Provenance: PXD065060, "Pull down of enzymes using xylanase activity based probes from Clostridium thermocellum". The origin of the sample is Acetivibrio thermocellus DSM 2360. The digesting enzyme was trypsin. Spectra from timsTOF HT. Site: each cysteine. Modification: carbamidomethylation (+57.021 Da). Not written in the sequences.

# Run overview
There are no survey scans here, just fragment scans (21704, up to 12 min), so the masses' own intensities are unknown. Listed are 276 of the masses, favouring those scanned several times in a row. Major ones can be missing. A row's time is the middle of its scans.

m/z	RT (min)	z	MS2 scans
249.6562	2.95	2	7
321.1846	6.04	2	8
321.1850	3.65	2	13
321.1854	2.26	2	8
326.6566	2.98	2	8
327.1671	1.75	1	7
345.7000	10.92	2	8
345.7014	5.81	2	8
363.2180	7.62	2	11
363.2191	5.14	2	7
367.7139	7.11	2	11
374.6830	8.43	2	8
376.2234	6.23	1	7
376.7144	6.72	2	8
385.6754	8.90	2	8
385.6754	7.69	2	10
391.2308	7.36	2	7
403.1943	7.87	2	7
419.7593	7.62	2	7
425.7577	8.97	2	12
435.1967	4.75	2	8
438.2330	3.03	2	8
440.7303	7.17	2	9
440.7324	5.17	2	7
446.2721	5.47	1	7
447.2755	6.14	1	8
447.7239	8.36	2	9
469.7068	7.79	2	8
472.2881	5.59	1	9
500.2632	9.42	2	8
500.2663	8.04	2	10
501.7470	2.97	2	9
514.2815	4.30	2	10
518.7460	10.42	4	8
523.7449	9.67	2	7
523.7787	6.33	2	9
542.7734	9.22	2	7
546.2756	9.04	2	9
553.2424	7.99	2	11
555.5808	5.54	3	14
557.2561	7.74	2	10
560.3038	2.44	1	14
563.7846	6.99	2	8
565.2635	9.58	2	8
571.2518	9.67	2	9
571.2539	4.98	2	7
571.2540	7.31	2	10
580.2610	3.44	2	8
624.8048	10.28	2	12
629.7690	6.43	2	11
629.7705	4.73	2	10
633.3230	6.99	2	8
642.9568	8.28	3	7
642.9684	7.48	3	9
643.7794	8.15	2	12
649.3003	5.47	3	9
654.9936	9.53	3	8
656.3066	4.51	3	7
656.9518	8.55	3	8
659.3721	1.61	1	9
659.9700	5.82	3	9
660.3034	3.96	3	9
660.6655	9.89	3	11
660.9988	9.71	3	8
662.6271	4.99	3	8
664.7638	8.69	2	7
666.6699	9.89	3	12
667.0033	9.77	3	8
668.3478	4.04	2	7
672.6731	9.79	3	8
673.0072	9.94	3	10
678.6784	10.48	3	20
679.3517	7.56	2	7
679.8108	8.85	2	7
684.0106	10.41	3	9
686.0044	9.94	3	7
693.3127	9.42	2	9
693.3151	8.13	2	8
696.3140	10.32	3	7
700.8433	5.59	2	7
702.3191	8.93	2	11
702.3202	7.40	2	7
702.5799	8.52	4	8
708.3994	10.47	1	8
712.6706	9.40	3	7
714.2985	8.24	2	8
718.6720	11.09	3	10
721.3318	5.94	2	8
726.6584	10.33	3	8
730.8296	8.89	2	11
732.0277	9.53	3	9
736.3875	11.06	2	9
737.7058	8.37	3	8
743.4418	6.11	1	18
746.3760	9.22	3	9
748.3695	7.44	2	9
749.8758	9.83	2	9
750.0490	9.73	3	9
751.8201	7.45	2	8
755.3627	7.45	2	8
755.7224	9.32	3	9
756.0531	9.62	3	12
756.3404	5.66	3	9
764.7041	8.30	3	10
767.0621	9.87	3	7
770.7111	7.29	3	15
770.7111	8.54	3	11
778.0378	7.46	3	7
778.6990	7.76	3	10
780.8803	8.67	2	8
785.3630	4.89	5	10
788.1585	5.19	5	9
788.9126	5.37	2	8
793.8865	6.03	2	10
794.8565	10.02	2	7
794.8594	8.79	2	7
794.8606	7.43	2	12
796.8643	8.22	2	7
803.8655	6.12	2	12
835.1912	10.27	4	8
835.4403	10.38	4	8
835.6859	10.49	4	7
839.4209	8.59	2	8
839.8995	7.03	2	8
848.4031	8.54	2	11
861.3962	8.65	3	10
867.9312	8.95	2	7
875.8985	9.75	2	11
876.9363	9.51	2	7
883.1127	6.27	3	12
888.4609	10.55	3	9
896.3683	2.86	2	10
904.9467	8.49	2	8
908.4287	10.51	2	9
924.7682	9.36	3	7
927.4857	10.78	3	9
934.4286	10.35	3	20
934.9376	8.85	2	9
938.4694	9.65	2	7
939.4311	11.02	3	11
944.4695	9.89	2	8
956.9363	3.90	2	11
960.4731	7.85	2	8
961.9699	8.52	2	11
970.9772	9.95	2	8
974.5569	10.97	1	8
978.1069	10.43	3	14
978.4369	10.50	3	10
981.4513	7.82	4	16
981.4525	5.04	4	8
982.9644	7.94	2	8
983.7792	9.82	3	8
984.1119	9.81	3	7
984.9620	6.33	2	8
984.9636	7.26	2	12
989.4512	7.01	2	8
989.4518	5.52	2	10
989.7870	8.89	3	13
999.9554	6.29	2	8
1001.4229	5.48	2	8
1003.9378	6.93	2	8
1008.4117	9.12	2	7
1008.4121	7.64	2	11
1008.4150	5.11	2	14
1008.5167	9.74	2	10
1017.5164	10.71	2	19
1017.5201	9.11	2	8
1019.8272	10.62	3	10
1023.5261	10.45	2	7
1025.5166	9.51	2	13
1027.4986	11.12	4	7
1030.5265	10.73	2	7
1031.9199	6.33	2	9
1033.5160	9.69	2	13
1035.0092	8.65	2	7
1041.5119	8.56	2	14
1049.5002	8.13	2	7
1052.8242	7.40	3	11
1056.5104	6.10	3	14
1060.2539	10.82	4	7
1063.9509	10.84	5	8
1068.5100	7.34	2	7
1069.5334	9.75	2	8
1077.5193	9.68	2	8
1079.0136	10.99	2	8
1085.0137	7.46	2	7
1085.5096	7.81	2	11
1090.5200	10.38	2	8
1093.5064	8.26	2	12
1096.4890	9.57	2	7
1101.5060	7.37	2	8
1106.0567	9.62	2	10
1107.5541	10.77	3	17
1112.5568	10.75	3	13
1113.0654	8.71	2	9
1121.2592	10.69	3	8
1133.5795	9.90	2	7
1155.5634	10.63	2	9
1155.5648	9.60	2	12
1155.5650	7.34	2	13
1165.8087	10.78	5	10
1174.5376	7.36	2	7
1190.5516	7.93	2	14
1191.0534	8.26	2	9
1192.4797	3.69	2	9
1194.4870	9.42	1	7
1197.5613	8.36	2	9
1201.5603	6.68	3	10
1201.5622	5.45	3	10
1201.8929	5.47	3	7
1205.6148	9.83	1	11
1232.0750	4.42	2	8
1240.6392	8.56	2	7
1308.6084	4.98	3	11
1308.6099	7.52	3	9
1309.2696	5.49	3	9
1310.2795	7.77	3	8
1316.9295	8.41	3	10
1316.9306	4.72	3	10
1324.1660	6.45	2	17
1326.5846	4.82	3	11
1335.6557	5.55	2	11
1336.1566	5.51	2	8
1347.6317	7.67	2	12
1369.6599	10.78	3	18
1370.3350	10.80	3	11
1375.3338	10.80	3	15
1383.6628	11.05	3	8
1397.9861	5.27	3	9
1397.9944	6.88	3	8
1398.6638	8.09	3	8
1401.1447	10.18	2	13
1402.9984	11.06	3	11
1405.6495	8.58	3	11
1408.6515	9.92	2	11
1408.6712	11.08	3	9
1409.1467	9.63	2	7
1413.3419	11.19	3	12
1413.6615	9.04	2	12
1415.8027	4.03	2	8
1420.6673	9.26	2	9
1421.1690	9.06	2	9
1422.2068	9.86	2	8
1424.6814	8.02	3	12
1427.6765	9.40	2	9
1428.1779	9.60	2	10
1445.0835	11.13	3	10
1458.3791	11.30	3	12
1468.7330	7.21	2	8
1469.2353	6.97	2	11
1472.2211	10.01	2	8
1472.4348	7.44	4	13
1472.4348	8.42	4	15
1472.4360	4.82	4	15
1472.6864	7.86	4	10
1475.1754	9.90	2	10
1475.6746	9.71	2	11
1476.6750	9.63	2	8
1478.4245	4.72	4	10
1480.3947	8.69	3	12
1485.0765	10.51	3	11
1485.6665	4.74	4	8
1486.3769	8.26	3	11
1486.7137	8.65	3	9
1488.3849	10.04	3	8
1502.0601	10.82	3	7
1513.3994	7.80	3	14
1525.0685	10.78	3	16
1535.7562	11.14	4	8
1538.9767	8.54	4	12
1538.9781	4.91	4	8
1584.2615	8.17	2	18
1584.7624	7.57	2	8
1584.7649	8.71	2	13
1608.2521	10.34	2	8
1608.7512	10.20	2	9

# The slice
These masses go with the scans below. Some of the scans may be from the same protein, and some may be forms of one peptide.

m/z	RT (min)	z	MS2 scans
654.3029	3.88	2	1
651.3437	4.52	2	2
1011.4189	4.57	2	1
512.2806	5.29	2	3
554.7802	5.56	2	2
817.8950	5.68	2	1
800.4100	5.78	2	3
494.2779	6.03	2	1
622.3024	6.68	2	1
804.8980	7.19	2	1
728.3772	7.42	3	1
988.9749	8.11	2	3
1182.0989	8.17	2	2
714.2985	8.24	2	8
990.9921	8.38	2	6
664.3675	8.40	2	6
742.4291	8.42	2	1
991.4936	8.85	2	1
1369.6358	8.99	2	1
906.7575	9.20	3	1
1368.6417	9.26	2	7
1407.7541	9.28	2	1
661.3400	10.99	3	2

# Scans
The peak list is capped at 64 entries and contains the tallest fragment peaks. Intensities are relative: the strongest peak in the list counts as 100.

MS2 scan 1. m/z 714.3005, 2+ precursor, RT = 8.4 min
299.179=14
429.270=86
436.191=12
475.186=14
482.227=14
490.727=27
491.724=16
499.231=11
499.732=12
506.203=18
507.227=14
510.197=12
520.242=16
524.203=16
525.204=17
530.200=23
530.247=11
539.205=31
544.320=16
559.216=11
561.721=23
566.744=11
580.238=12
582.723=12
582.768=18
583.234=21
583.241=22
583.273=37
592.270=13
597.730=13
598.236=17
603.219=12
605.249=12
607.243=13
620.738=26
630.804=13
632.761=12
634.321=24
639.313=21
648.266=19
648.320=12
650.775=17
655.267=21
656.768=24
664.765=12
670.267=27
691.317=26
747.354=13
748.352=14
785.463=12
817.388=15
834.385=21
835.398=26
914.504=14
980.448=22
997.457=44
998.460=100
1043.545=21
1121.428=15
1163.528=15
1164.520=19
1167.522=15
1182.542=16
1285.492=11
Annotated peaks: none made
Candidate sequences: not identified

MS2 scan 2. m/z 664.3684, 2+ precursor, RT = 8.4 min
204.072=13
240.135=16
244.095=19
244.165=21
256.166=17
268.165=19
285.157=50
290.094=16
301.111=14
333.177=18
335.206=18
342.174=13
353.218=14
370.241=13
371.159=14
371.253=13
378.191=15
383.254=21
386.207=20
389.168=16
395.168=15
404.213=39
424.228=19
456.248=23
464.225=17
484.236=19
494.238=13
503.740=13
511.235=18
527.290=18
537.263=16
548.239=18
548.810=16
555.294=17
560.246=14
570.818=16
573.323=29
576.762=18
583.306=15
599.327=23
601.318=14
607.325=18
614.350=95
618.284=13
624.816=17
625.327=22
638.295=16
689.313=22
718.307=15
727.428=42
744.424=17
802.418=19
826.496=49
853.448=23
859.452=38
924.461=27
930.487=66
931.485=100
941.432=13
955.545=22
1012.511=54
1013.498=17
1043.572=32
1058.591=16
Annotated peaks: y3 +EGK (333.177); y4 +A (404.213); y7 +NLI (744.424); y8 +D (859.452); y9 +A (930.487); y10 +I (1043.572); b3 +ANV (285.157); y4-H2O (386.207)
Candidate sequences:
- ANVIADNLIAEGK (secure, 99%)
Source protein: Endo-1,4-beta-xylanase Z (xynZ, P10478)

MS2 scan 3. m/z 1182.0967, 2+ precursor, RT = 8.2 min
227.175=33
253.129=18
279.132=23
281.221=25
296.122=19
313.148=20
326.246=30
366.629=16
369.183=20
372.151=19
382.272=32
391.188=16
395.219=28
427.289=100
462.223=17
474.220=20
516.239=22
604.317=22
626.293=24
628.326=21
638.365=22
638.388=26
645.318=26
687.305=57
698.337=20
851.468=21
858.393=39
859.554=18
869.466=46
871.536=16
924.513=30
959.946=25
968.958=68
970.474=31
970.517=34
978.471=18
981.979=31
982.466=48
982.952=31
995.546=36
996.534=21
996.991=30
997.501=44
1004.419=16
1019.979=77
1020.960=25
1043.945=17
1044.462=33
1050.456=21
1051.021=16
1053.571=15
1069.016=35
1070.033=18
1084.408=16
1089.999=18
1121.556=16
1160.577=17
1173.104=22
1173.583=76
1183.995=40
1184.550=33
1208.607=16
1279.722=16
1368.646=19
Annotated peaks: y7 (858.393); y9 +AD (1044.462); y13 (1368.646); y19++ (968.958); y21++ +VT (1069.016); b2 +II (227.175); b3 +V (326.246); b4 +T (427.289); b6 +PN (638.388); b9 +TNA (924.513); b10 +A (995.546); y19-H2O++ (959.946); parent-H2O++ (1173.104); parent-NH3++ (1173.583); int. TPN (313.148)
Candidate sequences:
- IIVTPNTNAAGPGIADGYENFTK (favoured, 75%)
- something unlisted (outside chance, 25%)
Source protein: Endo-1,4-beta-xylanase Z (xynZ, P10478), if the peptide is right

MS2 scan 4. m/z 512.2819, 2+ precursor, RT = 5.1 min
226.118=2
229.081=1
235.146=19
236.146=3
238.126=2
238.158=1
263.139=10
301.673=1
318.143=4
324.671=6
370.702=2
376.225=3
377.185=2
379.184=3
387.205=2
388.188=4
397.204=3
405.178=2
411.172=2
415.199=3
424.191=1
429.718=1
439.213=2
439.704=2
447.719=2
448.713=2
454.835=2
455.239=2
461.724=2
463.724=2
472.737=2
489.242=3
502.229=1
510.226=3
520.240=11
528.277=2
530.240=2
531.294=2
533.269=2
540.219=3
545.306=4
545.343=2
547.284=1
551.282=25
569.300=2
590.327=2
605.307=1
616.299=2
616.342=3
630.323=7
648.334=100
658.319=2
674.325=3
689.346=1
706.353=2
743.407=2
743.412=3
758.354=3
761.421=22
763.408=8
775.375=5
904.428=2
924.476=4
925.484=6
Annotated peaks: y3 +YSK (397.204); y5 +PG (551.282); y6 +P (648.334); y6++ (324.671); y7 +L (761.421); y8 +Y (924.476); b2 +VY (263.139); b3 +L (376.225); y5-H2O (533.269); y6-H2O (630.323); y7-H2O (743.407); a2 (235.146); int. PGY (318.143); int. PGYS (405.178); int. PPGY (415.199); int. PPGYS (502.229)
Candidate sequences:
- VYLPPGYSK (secure, 99%)
Source protein: Endo-1,4-beta-xylanase Z (xynZ, P10478)

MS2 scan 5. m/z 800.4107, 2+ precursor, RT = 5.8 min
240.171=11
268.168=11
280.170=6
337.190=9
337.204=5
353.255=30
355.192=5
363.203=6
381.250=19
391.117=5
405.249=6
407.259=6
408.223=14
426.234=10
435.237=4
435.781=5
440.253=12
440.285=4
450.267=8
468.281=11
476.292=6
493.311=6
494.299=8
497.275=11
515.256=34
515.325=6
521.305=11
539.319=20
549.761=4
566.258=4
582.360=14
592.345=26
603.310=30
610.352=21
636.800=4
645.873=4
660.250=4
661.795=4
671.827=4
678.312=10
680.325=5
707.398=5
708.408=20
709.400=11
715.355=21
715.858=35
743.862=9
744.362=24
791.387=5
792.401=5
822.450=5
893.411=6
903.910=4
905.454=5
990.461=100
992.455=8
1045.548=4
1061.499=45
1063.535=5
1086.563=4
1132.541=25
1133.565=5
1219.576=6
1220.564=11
Annotated peaks: y4 (515.256); y5 +Y (678.312); y7 +NT (893.411); y8 +P (990.461); y9 +A (1061.499); y10 +A (1132.541); y11 +S (1219.576); y13++ +PI (715.355); y14++ +G (743.862); b3 +IGP (268.168); b4 +I (381.250); b5 +S (468.281); b6 +A (539.319); b7 +A (610.352); b8 +P (707.398); b5-H2O (450.267); b6-H2O (521.305); b7-H2O (592.345); a3 (240.171); a4 (353.255); a5 (440.285); a7 (582.360); int. PISAA (440.253); y13++ 13C (715.858)
Candidate sequences:
- IGPISAAPNTYPNER (secure, 99%)
Source protein: Endo-1,4-beta-xylanase Z (xynZ, P10478)

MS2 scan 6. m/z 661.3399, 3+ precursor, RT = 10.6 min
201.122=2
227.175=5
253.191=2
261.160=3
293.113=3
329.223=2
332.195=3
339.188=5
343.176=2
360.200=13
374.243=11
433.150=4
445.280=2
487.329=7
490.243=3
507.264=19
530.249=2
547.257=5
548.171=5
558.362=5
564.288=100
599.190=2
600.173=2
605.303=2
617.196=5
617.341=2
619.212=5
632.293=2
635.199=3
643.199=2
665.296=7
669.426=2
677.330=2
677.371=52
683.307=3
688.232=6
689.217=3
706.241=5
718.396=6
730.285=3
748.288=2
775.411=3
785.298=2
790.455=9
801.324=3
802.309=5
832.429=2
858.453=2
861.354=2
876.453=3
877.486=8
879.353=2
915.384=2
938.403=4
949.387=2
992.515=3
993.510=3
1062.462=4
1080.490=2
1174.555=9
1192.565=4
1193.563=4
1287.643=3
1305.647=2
Annotated peaks: y3 +GQR (360.200); y4 +F (507.264); y5 +G (564.288); y6 +I (677.371); y6++ (339.188); y7 +L (790.455); y8 +S (877.486); y9 +D (992.515); b2 +LL (227.175); b3 +F (374.243); b4 +I (487.329); b5 +A (558.362); b6 +C (718.396); b7 +G (775.411); b8 +T (876.453); b11 +NDS (1192.565); b12 +L (1305.647); y3-NH3 (343.176); y4-NH3 (490.243); y5-NH3 (547.257); b8-H2O (858.453); b11-H2O (1174.555); b12-H2O (1287.643); int. SL (201.122); int. LF (261.160); int. FIA (332.195); int. CGTN (433.150); int. LFIA (445.280); b11 13C (1193.563)
Candidate sequences:
- LLFIACGTNDSLIGFGQR (secure, 99%)
Source protein: Endo-1,4-beta-xylanase Z (xynZ, P10478)

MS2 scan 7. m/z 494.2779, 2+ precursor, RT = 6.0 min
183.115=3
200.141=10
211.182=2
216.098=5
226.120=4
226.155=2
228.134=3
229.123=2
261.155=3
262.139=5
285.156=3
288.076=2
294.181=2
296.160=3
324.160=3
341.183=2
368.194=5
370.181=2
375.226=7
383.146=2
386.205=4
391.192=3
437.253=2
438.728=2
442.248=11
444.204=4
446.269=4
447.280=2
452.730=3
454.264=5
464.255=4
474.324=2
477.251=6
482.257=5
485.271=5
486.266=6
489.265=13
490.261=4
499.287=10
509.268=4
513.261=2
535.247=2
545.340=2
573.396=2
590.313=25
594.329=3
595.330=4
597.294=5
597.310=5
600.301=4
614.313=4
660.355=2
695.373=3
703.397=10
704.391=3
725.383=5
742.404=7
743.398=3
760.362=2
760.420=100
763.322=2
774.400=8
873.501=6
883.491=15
Annotated peaks: y2 +DK (262.139); y3 +L (375.226); y4 +N (489.265); y5 +T (590.313); y6 +L (703.397); y7 +G (760.420); y8 +I (873.501); y8++ (437.253); b2 +NI (228.134); b3 +G (285.156); b5 +LT (499.287); y7-H2O (742.404); y7-NH3 (743.398); b5-NH3 (482.257); a2 (200.141); parent-H2O++ (485.271); int. TN (216.098); int. GLTN (386.205)
Candidate sequences:
- NIGLTNLDK (secure, 99%)
Source protein: Endo-1,4-beta-xylanase Z (xynZ, P10478)

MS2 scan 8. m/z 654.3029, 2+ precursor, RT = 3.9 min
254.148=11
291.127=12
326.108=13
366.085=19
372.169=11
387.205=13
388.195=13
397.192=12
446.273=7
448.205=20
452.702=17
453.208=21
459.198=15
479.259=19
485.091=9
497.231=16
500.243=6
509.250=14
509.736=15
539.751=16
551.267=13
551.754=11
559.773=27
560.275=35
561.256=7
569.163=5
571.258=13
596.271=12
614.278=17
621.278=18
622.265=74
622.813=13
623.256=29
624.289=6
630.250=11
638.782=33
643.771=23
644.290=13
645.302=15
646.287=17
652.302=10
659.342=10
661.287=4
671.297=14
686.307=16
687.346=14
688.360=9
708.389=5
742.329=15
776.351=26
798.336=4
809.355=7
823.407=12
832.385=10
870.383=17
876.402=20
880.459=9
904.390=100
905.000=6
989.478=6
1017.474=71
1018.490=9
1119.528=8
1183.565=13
Annotated peaks: none made
Candidate sequences: unknown

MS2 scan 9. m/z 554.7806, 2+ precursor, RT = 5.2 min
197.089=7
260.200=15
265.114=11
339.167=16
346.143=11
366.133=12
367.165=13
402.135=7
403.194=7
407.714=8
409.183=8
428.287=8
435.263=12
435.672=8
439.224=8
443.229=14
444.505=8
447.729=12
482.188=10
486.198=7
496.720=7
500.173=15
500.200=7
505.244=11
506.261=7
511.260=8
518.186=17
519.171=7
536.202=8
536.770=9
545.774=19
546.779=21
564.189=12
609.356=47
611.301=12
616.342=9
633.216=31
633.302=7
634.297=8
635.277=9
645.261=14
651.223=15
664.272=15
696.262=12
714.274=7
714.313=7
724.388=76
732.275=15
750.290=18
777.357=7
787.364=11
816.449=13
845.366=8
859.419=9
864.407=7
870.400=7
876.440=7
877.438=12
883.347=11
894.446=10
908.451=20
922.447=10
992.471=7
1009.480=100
Annotated peaks: y2 +LK (260.200); y5 +YSV (609.356); y6 +D (724.388); y8 +S[Dehydrated]T (894.446); y8++ (447.729); y9 +D (1009.480); y9++ (505.244); b5 (500.200); b7 +YS (750.290); y4-H2O (428.287); y8-H2O (876.440); y8-NH3 (877.438); y8-NH3++ (439.224); y9-NH3 (992.471); b2-H2O (197.089); b4-H2O (367.165); b5-H2O (482.188); b6-H2O (645.261); b7-H2O (732.275); parent-H2O++ (545.774)
Candidate sequences:
- VDS[Dehydrated]TDYSVLK (uncertain, 45%)
- VDST[Dehydrated]DYSVLK (uncertain, 40%)
- something unlisted (outside chance, 15%)
The peaks do not settle the modification site.
Source protein: Endo-1,4-beta-xylanase Z (xynZ, P10478)

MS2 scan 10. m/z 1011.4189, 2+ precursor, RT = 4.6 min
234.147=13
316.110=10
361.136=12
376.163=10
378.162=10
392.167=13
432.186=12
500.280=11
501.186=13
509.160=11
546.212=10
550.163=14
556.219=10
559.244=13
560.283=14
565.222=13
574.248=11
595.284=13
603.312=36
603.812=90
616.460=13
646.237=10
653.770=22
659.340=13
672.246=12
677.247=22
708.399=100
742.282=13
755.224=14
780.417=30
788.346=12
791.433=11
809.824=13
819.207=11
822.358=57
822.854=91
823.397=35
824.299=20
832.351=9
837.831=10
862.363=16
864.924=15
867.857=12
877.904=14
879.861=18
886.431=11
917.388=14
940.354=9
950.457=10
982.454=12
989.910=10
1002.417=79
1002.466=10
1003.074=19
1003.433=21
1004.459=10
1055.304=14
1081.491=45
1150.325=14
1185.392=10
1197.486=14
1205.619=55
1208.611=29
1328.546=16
Annotated peaks: none made
Candidate sequences: unidentified

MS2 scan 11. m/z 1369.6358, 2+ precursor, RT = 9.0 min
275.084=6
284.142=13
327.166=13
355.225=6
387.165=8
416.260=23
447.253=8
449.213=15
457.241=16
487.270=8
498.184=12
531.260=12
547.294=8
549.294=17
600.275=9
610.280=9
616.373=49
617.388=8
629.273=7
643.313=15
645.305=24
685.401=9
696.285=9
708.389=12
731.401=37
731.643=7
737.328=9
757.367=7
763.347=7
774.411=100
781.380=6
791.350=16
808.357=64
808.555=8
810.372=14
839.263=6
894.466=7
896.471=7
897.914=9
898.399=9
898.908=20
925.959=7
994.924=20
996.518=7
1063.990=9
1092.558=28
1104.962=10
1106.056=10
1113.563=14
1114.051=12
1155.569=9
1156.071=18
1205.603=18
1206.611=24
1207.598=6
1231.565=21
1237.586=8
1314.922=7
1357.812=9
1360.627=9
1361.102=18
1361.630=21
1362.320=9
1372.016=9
Annotated peaks: y3 +LQR (416.260); y5 +SI (616.373); y6 +N[Deamidated] (731.401); y7 +Y (894.466); y9 +PT (1092.558); y10 +D (1207.598); b5 (531.260); b6 +N (645.305); b7 +Y (808.357); b7-NH3 (791.350); parent-NH3++ (1360.627)
Candidate sequences:
- IGTCVNYPFYNNSDPTYN[Deamidated]SILQR with an M+1 precursor (probable, 85%)
- something unlisted (outside chance, 15%)
Source protein: Endo-1,4-beta-xylanase Z (xynZ, P10478)

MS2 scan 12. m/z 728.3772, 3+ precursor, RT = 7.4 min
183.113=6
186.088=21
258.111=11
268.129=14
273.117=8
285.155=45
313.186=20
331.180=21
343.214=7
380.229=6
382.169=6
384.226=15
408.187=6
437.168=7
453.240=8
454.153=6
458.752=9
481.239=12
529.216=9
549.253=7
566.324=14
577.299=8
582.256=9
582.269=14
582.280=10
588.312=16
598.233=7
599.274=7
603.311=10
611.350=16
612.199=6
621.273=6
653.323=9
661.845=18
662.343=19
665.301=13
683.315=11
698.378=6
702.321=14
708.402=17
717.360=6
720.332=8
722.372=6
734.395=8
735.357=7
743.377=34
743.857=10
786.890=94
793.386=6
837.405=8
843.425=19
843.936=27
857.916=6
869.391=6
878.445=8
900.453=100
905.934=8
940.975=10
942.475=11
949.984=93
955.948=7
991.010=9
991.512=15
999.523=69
Annotated peaks: y3 +PAR (343.214); y8++ (458.752); y11++ +STA (588.312); y12++ +F (661.845); y13++ +Y (743.377); y14++ +S (786.890); y15++ +I (843.425); y16++ +N (900.453); y17++ +V (949.984); y18++ +V (999.523); b2 +GQ (186.088); b3 +V (285.155); b4 +V (384.226); b6 +NI (611.350); b7 +S (698.378); y12-NH3++ (653.323); y17-H2O++ (940.975); y18-NH3++ (991.010); b3-NH3 (268.129); b5-NH3 (481.239); parent-H2O+++ (722.372); int. VVN (313.186); y12++ 13C (662.343); y18-NH3++ 13C (991.512)
Candidate sequences:
- GQVVNISYFSTATNSTR[Methyl]PAR (favoured, 80%)
- something unlisted (outside chance, 20%)
Source protein: Endo-1,4-beta-xylanase Z (xynZ, P10478), if the peptide is right

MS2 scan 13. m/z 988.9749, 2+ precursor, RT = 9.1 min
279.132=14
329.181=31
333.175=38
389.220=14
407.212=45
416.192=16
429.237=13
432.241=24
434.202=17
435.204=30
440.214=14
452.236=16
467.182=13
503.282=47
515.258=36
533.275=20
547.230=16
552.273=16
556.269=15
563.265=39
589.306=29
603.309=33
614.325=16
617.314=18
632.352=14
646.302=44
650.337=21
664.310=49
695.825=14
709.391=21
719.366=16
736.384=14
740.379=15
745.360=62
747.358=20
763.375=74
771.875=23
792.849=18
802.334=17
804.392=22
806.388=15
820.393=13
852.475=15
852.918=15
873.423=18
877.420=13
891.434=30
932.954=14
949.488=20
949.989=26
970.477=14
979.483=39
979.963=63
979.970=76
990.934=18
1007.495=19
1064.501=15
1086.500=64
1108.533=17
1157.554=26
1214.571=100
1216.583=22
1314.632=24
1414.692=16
Annotated peaks: y3 +DAK (333.175); y4 +V (432.241); y5 +A (503.282); y9++ (515.258); y10 +G (1086.500); y11 +A (1157.554); y12 +G (1214.571); y14 +TV (1414.692); y15++ +Q (771.875); b4 (435.204); b5 +Q (563.265); b6 +T (664.310); b7 +V (763.375); b8 +G (820.393); b9 +A (891.434); y6-H2O (632.352); b6-H2O (646.302); b7-H2O (745.360); b9-H2O (873.423); a4 (407.212); parent-H2O++ (979.970); int. QTV (329.181); int. GFQT (434.202)
Candidate sequences:
- VMGFQTVGAGSEYFAVDAK (secure, 99%)
Source protein: Alcohol dehydrogenase GroES domain protein (Cthe_0388, A3DCE7)

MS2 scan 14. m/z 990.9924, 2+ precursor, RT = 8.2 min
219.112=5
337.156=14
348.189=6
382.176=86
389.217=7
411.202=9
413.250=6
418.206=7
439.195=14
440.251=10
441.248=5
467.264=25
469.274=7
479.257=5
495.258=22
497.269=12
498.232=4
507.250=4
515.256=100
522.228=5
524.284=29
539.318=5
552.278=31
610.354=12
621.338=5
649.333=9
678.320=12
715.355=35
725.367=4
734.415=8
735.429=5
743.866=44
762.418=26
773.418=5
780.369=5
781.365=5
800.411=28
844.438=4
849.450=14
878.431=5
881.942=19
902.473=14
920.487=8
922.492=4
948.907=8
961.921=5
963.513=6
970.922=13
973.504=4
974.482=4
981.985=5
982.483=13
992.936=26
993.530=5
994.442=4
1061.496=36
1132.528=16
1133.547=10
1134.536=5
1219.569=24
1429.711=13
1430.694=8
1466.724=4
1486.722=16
Against scan 5, the neutral mass is about 381.16 Da heavier. The peaks in common include scan 5's y4, y5, y9, y10, y11, y13++ and y14++. Moved by the same mass: that scan's b3 to 649.333 (b6 here), b4 to 762.418 (b7 here), b5 to 849.450 (b8 here), b6 to 920.487 (b9 here).
Annotated peaks: y3 +NER (418.206); y4 +P (515.256); y5 +Y (678.320); y9 (1061.496); y10 +A (1132.528); y11 +S (1219.569); y13 +PI (1429.711); y13++ (715.355); y14 +G (1486.722); y14++ (743.866); y15++ +I (800.411); y16++ +Y (881.942); b2 +FA (219.112); b3 +Y (382.176); b4 +I (495.258); b5 +G (552.278); b6 +P (649.333); b7 +I (762.418); b8 +S (849.450); b9 +A (920.487); b14 (1466.724); y4-NH3 (498.232); b9-H2O (902.473); b10-H2O (973.504); a4 (467.264); a5 (524.284); a6 (621.338); parent-H2O++ (981.985); parent-NH3++ (982.483); int. AYI (348.189); int. PISAA (440.251)
Candidate sequences:
- FAYIGPISAAPNTYPNER (secure, 99%)
Source protein: Endo-1,4-beta-xylanase Z (xynZ, P10478)

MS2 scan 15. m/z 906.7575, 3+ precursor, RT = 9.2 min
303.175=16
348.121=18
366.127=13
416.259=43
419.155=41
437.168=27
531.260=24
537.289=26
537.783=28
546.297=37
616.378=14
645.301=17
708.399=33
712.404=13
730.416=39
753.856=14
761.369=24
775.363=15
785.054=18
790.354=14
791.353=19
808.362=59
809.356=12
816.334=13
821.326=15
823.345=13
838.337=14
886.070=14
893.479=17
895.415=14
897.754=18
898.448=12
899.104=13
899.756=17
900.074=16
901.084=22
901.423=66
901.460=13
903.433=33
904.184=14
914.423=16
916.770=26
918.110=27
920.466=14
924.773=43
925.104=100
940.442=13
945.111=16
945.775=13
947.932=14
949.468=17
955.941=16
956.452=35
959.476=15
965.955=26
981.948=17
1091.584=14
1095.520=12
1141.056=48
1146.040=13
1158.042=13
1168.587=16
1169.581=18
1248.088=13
Annotated peaks: y2 +QR (303.175); y3 +L (416.259); y5 +SI (616.378); y6 +N (730.416); y7 +Y (893.479); y9 +PT (1091.584); y9++ (546.297); y16++ (955.941); b5 (531.260); b6 +N (645.301); b7 +Y (808.362); y6-H2O (712.404); y9-H2O++ (537.289); y9-NH3++ (537.783); b7-H2O (790.354); b7-NH3 (791.353); parent-NH3+++ (901.084); parent-NH3+++ 13C (901.423)
Candidate sequences:
- IGTCVNYPFYNNS[Dehydrated]DPTYNSILQR (outside chance, 20%)
- IGTCVNYPFYNNSD[Dehydrated]PTYNSILQR (outside chance, 15%)
- something unlisted (favoured, 65%)
The peaks do not settle the modification site.
Source protein: Endo-1,4-beta-xylanase Z (xynZ, P10478), if the peptide is right

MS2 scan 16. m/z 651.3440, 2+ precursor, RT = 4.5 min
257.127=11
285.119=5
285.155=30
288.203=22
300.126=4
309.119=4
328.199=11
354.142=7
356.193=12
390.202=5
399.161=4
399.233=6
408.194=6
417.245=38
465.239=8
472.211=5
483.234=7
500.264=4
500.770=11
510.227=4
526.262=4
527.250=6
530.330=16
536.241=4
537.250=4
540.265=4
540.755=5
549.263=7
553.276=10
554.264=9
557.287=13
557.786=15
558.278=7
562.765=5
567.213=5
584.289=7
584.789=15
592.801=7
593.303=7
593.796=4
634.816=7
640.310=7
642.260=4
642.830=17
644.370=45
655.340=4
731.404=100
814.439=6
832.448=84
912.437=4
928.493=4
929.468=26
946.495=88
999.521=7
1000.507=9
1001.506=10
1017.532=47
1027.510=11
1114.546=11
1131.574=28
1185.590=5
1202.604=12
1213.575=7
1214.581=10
Annotated peaks: y2 +LR (288.203); y3 +E (417.245); y4 +I (530.330); y5 +N (644.370); y6 +S (731.404); y7 +T (832.448); y8 +N (946.495); y9 +A (1017.532); y10 +N (1131.574); y11 +A (1202.604); b3 +VAN (285.155); b4 +A (356.193); y3-H2O (399.233); y7-H2O (814.439); y8-NH3 (929.468); y8-NH3++ (465.239); y9-H2O (999.521); y9-NH3 (1000.507); y9-H2O++ (500.264); y10-NH3 (1114.546); y10-H2O++ (557.287); y11-NH3 (1185.590); y11-H2O++ (592.801); b6-H2O (553.276); b7-H2O (640.310); a4 (328.199); parent-NH3++ (642.830); y10-H2O++ 13C (557.786); y11-H2O++ 13C (593.303); y9-NH3 13C (1001.506)
Candidate sequences:
- VANANTSNIELR (secure, 99%)
Source protein: Endo-1,4-beta-xylanase Z (xynZ, P10478)

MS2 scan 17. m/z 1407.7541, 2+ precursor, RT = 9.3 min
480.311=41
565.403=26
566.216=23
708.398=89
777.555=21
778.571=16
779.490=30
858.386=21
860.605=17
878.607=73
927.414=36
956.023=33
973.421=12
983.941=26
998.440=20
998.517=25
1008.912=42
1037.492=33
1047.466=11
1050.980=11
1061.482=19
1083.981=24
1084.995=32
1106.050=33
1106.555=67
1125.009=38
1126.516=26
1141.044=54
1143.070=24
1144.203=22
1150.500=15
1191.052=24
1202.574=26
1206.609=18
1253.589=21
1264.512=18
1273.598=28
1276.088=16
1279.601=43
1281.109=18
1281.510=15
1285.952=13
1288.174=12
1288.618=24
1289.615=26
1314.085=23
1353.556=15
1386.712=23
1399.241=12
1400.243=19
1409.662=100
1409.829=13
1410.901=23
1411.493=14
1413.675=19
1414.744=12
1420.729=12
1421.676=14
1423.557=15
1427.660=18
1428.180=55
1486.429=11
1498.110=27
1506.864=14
Annotated peaks: y7 (858.386); y8 +D (973.421); b5 (565.403); b7 +IV (777.555); b8 +T (878.607); y14-H2O (1421.676); parent-NH3++ (1399.241)
Candidate sequences:
- IKPLIIVTPNTNAAGPGIADGYENFTK (uncertain, 60%)
- something unlisted (uncertain, 40%)
Source protein: Endo-1,4-beta-xylanase Z (xynZ, P10478), if the peptide is right

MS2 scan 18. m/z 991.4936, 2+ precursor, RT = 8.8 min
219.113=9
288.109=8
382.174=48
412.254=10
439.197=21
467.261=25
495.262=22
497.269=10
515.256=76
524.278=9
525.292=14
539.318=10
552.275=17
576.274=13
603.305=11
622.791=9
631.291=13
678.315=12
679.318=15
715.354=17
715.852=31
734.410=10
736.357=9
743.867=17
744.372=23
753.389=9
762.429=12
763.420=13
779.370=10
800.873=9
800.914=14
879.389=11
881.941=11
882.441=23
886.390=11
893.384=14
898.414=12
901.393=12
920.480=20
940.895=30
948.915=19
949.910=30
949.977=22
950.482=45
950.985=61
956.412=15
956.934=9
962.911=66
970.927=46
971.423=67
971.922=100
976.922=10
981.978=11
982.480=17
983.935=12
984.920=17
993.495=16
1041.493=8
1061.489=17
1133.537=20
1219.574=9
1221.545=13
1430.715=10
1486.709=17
Annotated peaks: y4 (515.256); y5 +Y (678.315); y6 +T (779.370); y9 +APN (1061.489); y11 +SA (1219.574); y13++ +PI (715.354); y14 +G (1486.709); y14++ (743.867); y16++ +YI (881.941); b2 +FA (219.113); b3 +Y (382.174); b4 +I (495.262); b5 +G (552.275); b7 +PI (762.429); b9 +SA (920.480); a4 (467.261); parent-H2O++ (981.978); parent-NH3++ (982.480); y5 13C (679.318); y13++ 13C (715.852); y14++ 13C (744.372); y16++ 13C (882.441)
Candidate sequences:
- FAYIGPISAAPNTYPNER with an M+1 precursor (probable, 90%)
Source protein: Endo-1,4-beta-xylanase Z (xynZ, P10478)

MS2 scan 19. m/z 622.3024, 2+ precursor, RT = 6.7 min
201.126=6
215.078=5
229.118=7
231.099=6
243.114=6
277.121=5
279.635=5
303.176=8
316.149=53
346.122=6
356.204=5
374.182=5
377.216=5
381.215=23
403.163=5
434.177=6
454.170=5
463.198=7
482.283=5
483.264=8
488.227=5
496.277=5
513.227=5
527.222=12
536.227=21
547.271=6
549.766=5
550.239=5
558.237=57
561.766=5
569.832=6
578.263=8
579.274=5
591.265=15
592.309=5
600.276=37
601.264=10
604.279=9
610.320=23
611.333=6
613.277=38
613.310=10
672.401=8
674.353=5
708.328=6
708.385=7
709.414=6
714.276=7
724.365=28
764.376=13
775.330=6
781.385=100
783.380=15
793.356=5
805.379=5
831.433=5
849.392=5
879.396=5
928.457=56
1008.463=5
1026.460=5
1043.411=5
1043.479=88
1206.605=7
Annotated peaks: y3 +SFK (381.215); y6 +GAT (610.320); y7 +N (724.365); y8 +G (781.385); y9 +F (928.457); y10 +D (1043.479); b2 +SI (201.126); b3 +D (316.149); y6-H2O (592.309); y10-NH3 (1026.460); int. ID (229.118)
Candidate sequences:
- SIDFGNGATSFK (secure, 99%)
Source protein: Endo-1,4-beta-xylanase Z (xynZ, P10478)

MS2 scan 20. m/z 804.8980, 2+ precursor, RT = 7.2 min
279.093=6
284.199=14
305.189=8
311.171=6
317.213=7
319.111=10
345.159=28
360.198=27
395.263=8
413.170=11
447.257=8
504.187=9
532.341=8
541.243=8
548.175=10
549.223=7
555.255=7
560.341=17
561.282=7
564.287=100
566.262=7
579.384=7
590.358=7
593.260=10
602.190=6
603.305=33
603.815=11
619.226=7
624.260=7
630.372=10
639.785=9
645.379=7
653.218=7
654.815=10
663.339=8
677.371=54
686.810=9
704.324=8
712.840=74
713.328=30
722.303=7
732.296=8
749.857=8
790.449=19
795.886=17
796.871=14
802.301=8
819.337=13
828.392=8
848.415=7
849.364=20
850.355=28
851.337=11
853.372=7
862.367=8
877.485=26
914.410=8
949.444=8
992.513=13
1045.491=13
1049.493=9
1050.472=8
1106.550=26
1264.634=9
Compared with scan 6, this peptide measures about 373.22 Da lighter. Recurring here: scan 6's y3, y5, y6, y7, y8 and y9. Moved by the same mass: that scan's b11 to 819.337 (b8 here).
Annotated peaks: y3 +GQR (360.198); y5 +GF (564.287); y6 +I (677.371); y7 +L (790.449); y8 +S (877.485); y9 +D (992.513); y10 +N (1106.550); y12 +GT (1264.634); y13++ +C (712.840); b3 +IAC (345.159); b7 (732.296); b8 +S (819.337); b10 +LI (1045.491); y13-NH3++ (704.324); b8-NH3 (802.301); b9-H2O (914.410); parent-H2O++ (795.886)
Candidate sequences:
- IACGTNDSLIGFGQR (secure, 99%)
Source protein: Endo-1,4-beta-xylanase Z (xynZ, P10478)

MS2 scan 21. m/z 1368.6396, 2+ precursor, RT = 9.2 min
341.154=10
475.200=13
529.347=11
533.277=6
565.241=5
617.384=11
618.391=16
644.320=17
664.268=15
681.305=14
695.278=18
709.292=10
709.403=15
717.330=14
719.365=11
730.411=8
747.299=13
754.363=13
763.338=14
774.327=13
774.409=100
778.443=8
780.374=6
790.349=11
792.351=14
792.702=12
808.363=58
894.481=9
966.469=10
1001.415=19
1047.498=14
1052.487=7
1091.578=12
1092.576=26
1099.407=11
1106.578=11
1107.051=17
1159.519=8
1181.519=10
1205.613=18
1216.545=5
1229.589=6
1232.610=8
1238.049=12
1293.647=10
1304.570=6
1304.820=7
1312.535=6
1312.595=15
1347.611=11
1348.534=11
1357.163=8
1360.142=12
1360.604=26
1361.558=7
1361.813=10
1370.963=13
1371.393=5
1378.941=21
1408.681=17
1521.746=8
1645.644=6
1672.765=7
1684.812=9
Annotated peaks: y4 (529.347); y6 +NS (730.411); y9 +PTY (1091.578); y11 +SD (1293.647); y13 +NN (1521.746); y14 +Y (1684.812); b7 (808.363); b9 +PF (1052.487); b7-H2O (790.349); a7 (780.374); parent-NH3++ (1360.142)
Candidate sequences:
- IGTCVNYPFYNNSDPTYNSILQR (probable, 90%)
Source protein: Endo-1,4-beta-xylanase Z (xynZ, P10478)

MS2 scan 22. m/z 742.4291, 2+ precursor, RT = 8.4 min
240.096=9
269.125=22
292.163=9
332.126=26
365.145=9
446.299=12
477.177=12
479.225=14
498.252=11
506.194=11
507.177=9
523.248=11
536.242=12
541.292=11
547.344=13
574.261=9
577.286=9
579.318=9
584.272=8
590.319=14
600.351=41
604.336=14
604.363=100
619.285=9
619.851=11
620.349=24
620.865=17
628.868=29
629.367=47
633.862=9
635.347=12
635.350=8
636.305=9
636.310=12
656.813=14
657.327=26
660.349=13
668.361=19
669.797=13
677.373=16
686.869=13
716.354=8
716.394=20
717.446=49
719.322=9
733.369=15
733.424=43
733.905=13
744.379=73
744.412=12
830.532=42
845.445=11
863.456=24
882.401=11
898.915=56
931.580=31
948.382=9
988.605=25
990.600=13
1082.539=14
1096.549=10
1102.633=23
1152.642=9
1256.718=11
Annotated peaks: y4 (446.299); y5 +T (547.344); y6 +G (604.363); y7 +I (717.446); y8 +L (830.532); y9 +T (931.580); y10 +G (988.605); y11 +N (1102.633); y12++ +P (600.351); y13 +G (1256.718); y13++ (628.868); y13-H2O++ (619.851); y13-NH3++ (620.349); y14-NH3++ (677.373); b5-NH3 (479.225); b6-NH3 (536.242); b7-H2O (636.310); b9-NH3 (863.456); parent-H2O++ (733.424); parent-NH3++ (733.905); int. NGP (269.125)
Candidate sequences:
- LNGPNGTLIGTLSVK (secure, 99%)
Source protein: Endo-1,4-beta-xylanase Z (xynZ, P10478)

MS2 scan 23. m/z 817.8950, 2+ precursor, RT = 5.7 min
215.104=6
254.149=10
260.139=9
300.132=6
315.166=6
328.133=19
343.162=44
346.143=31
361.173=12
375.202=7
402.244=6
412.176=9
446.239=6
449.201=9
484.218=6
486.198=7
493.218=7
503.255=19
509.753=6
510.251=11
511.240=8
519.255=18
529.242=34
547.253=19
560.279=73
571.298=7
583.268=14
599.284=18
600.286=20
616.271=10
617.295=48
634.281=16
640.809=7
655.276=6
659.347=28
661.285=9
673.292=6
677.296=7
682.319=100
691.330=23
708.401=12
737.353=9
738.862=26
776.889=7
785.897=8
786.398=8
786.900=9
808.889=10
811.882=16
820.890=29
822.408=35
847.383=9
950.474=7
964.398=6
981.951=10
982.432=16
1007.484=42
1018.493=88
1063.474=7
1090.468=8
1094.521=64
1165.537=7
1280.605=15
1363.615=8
Annotated peaks: y3 +QVR (402.244); y6 +GYD (737.353); y9 +PPS (1018.493); y9++ (509.753); y10 +M[Oxidation] (1165.537); y10++ (583.268); y12 +PT (1363.615); y12++ (682.319); y13++ +L (738.862); b6 (617.295); b3-H2O (254.149); b6-H2O (599.284); parent-CH4SO++ (785.897); parent-H2O++ (808.889); int. PTM[Oxidation]-H2O (328.133); int. DQV (343.162); int. PTM[Oxidation] (346.143); parent-CH4SO++ 13C (786.398); parent-CH4SO++ 13C2 (786.900)
Candidate sequences:
- ASLPTM[Oxidation]PPSGYDQVR (probable, 85%)
- something unlisted (outside chance, 15%)
Source protein: Endo-1,4-beta-xylanase Z (xynZ, P10478)

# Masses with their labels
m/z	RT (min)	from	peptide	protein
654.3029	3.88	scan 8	no label	-
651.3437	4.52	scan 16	VANANTSNIELR	xynZ
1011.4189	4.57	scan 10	no label	-
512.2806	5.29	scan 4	VYLPPGYSK	xynZ
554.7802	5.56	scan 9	VDS[Dehydrated]TDYSVLK (site uncertain)	xynZ
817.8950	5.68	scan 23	ASLPTM[Oxidation]PPSGYDQVR	xynZ
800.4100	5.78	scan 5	IGPISAAPNTYPNER	xynZ
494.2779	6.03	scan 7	NIGLTNLDK	xynZ
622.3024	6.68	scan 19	SIDFGNGATSFK	xynZ
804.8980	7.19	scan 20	IACGTNDSLIGFGQR	xynZ
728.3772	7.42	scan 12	GQVVNISYFSTATNSTR[Methyl]PAR (uncertain)	xynZ, if the peptide is right
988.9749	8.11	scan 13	VMGFQTVGAGSEYFAVDAK	Alcohol dehydrogenase GroES domain protein (A3DCE7)
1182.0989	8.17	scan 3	IIVTPNTNAAGPGIADGYENFTK (uncertain)	xynZ, if the peptide is right
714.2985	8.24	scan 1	no label	-
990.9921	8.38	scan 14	FAYIGPISAAPNTYPNER	xynZ
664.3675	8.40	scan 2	ANVIADNLIAEGK	xynZ
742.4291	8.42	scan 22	LNGPNGTLIGTLSVK	xynZ
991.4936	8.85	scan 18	FAYIGPISAAPNTYPNER with an M+1 precursor	xynZ
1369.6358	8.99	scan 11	IGTCVNYPFYNNSDPTYN[Deamidated]SILQR with an M+1 precursor	xynZ
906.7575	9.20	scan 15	IGTCVNYPFYNNS[Dehydrated]DPTYNSILQR (only a guess)	xynZ, if the peptide is right
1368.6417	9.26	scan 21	IGTCVNYPFYNNSDPTYNSILQR	xynZ
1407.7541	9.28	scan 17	IKPLIIVTPNTNAAGPGIADGYENFTK (uncertain)	xynZ, if the peptide is right
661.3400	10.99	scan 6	LLFIACGTNDSLIGFGQR	xynZ

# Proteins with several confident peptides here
- Scans 2, 4, 5, 6, 7, 9, 11, 14, 16, 18, 19, 20, 21, 22 and 23: 13 peptides of Endo-1,4-beta-xylanase Z (xynZ, P10478). These scans cover residues 29-43, 69-77, 104-116, 180-206, 221-238, 340-351, 354-380, 471-480 and 529-551 of its 837 residues. Scans 3, 12, 15 and 17 may belong here too.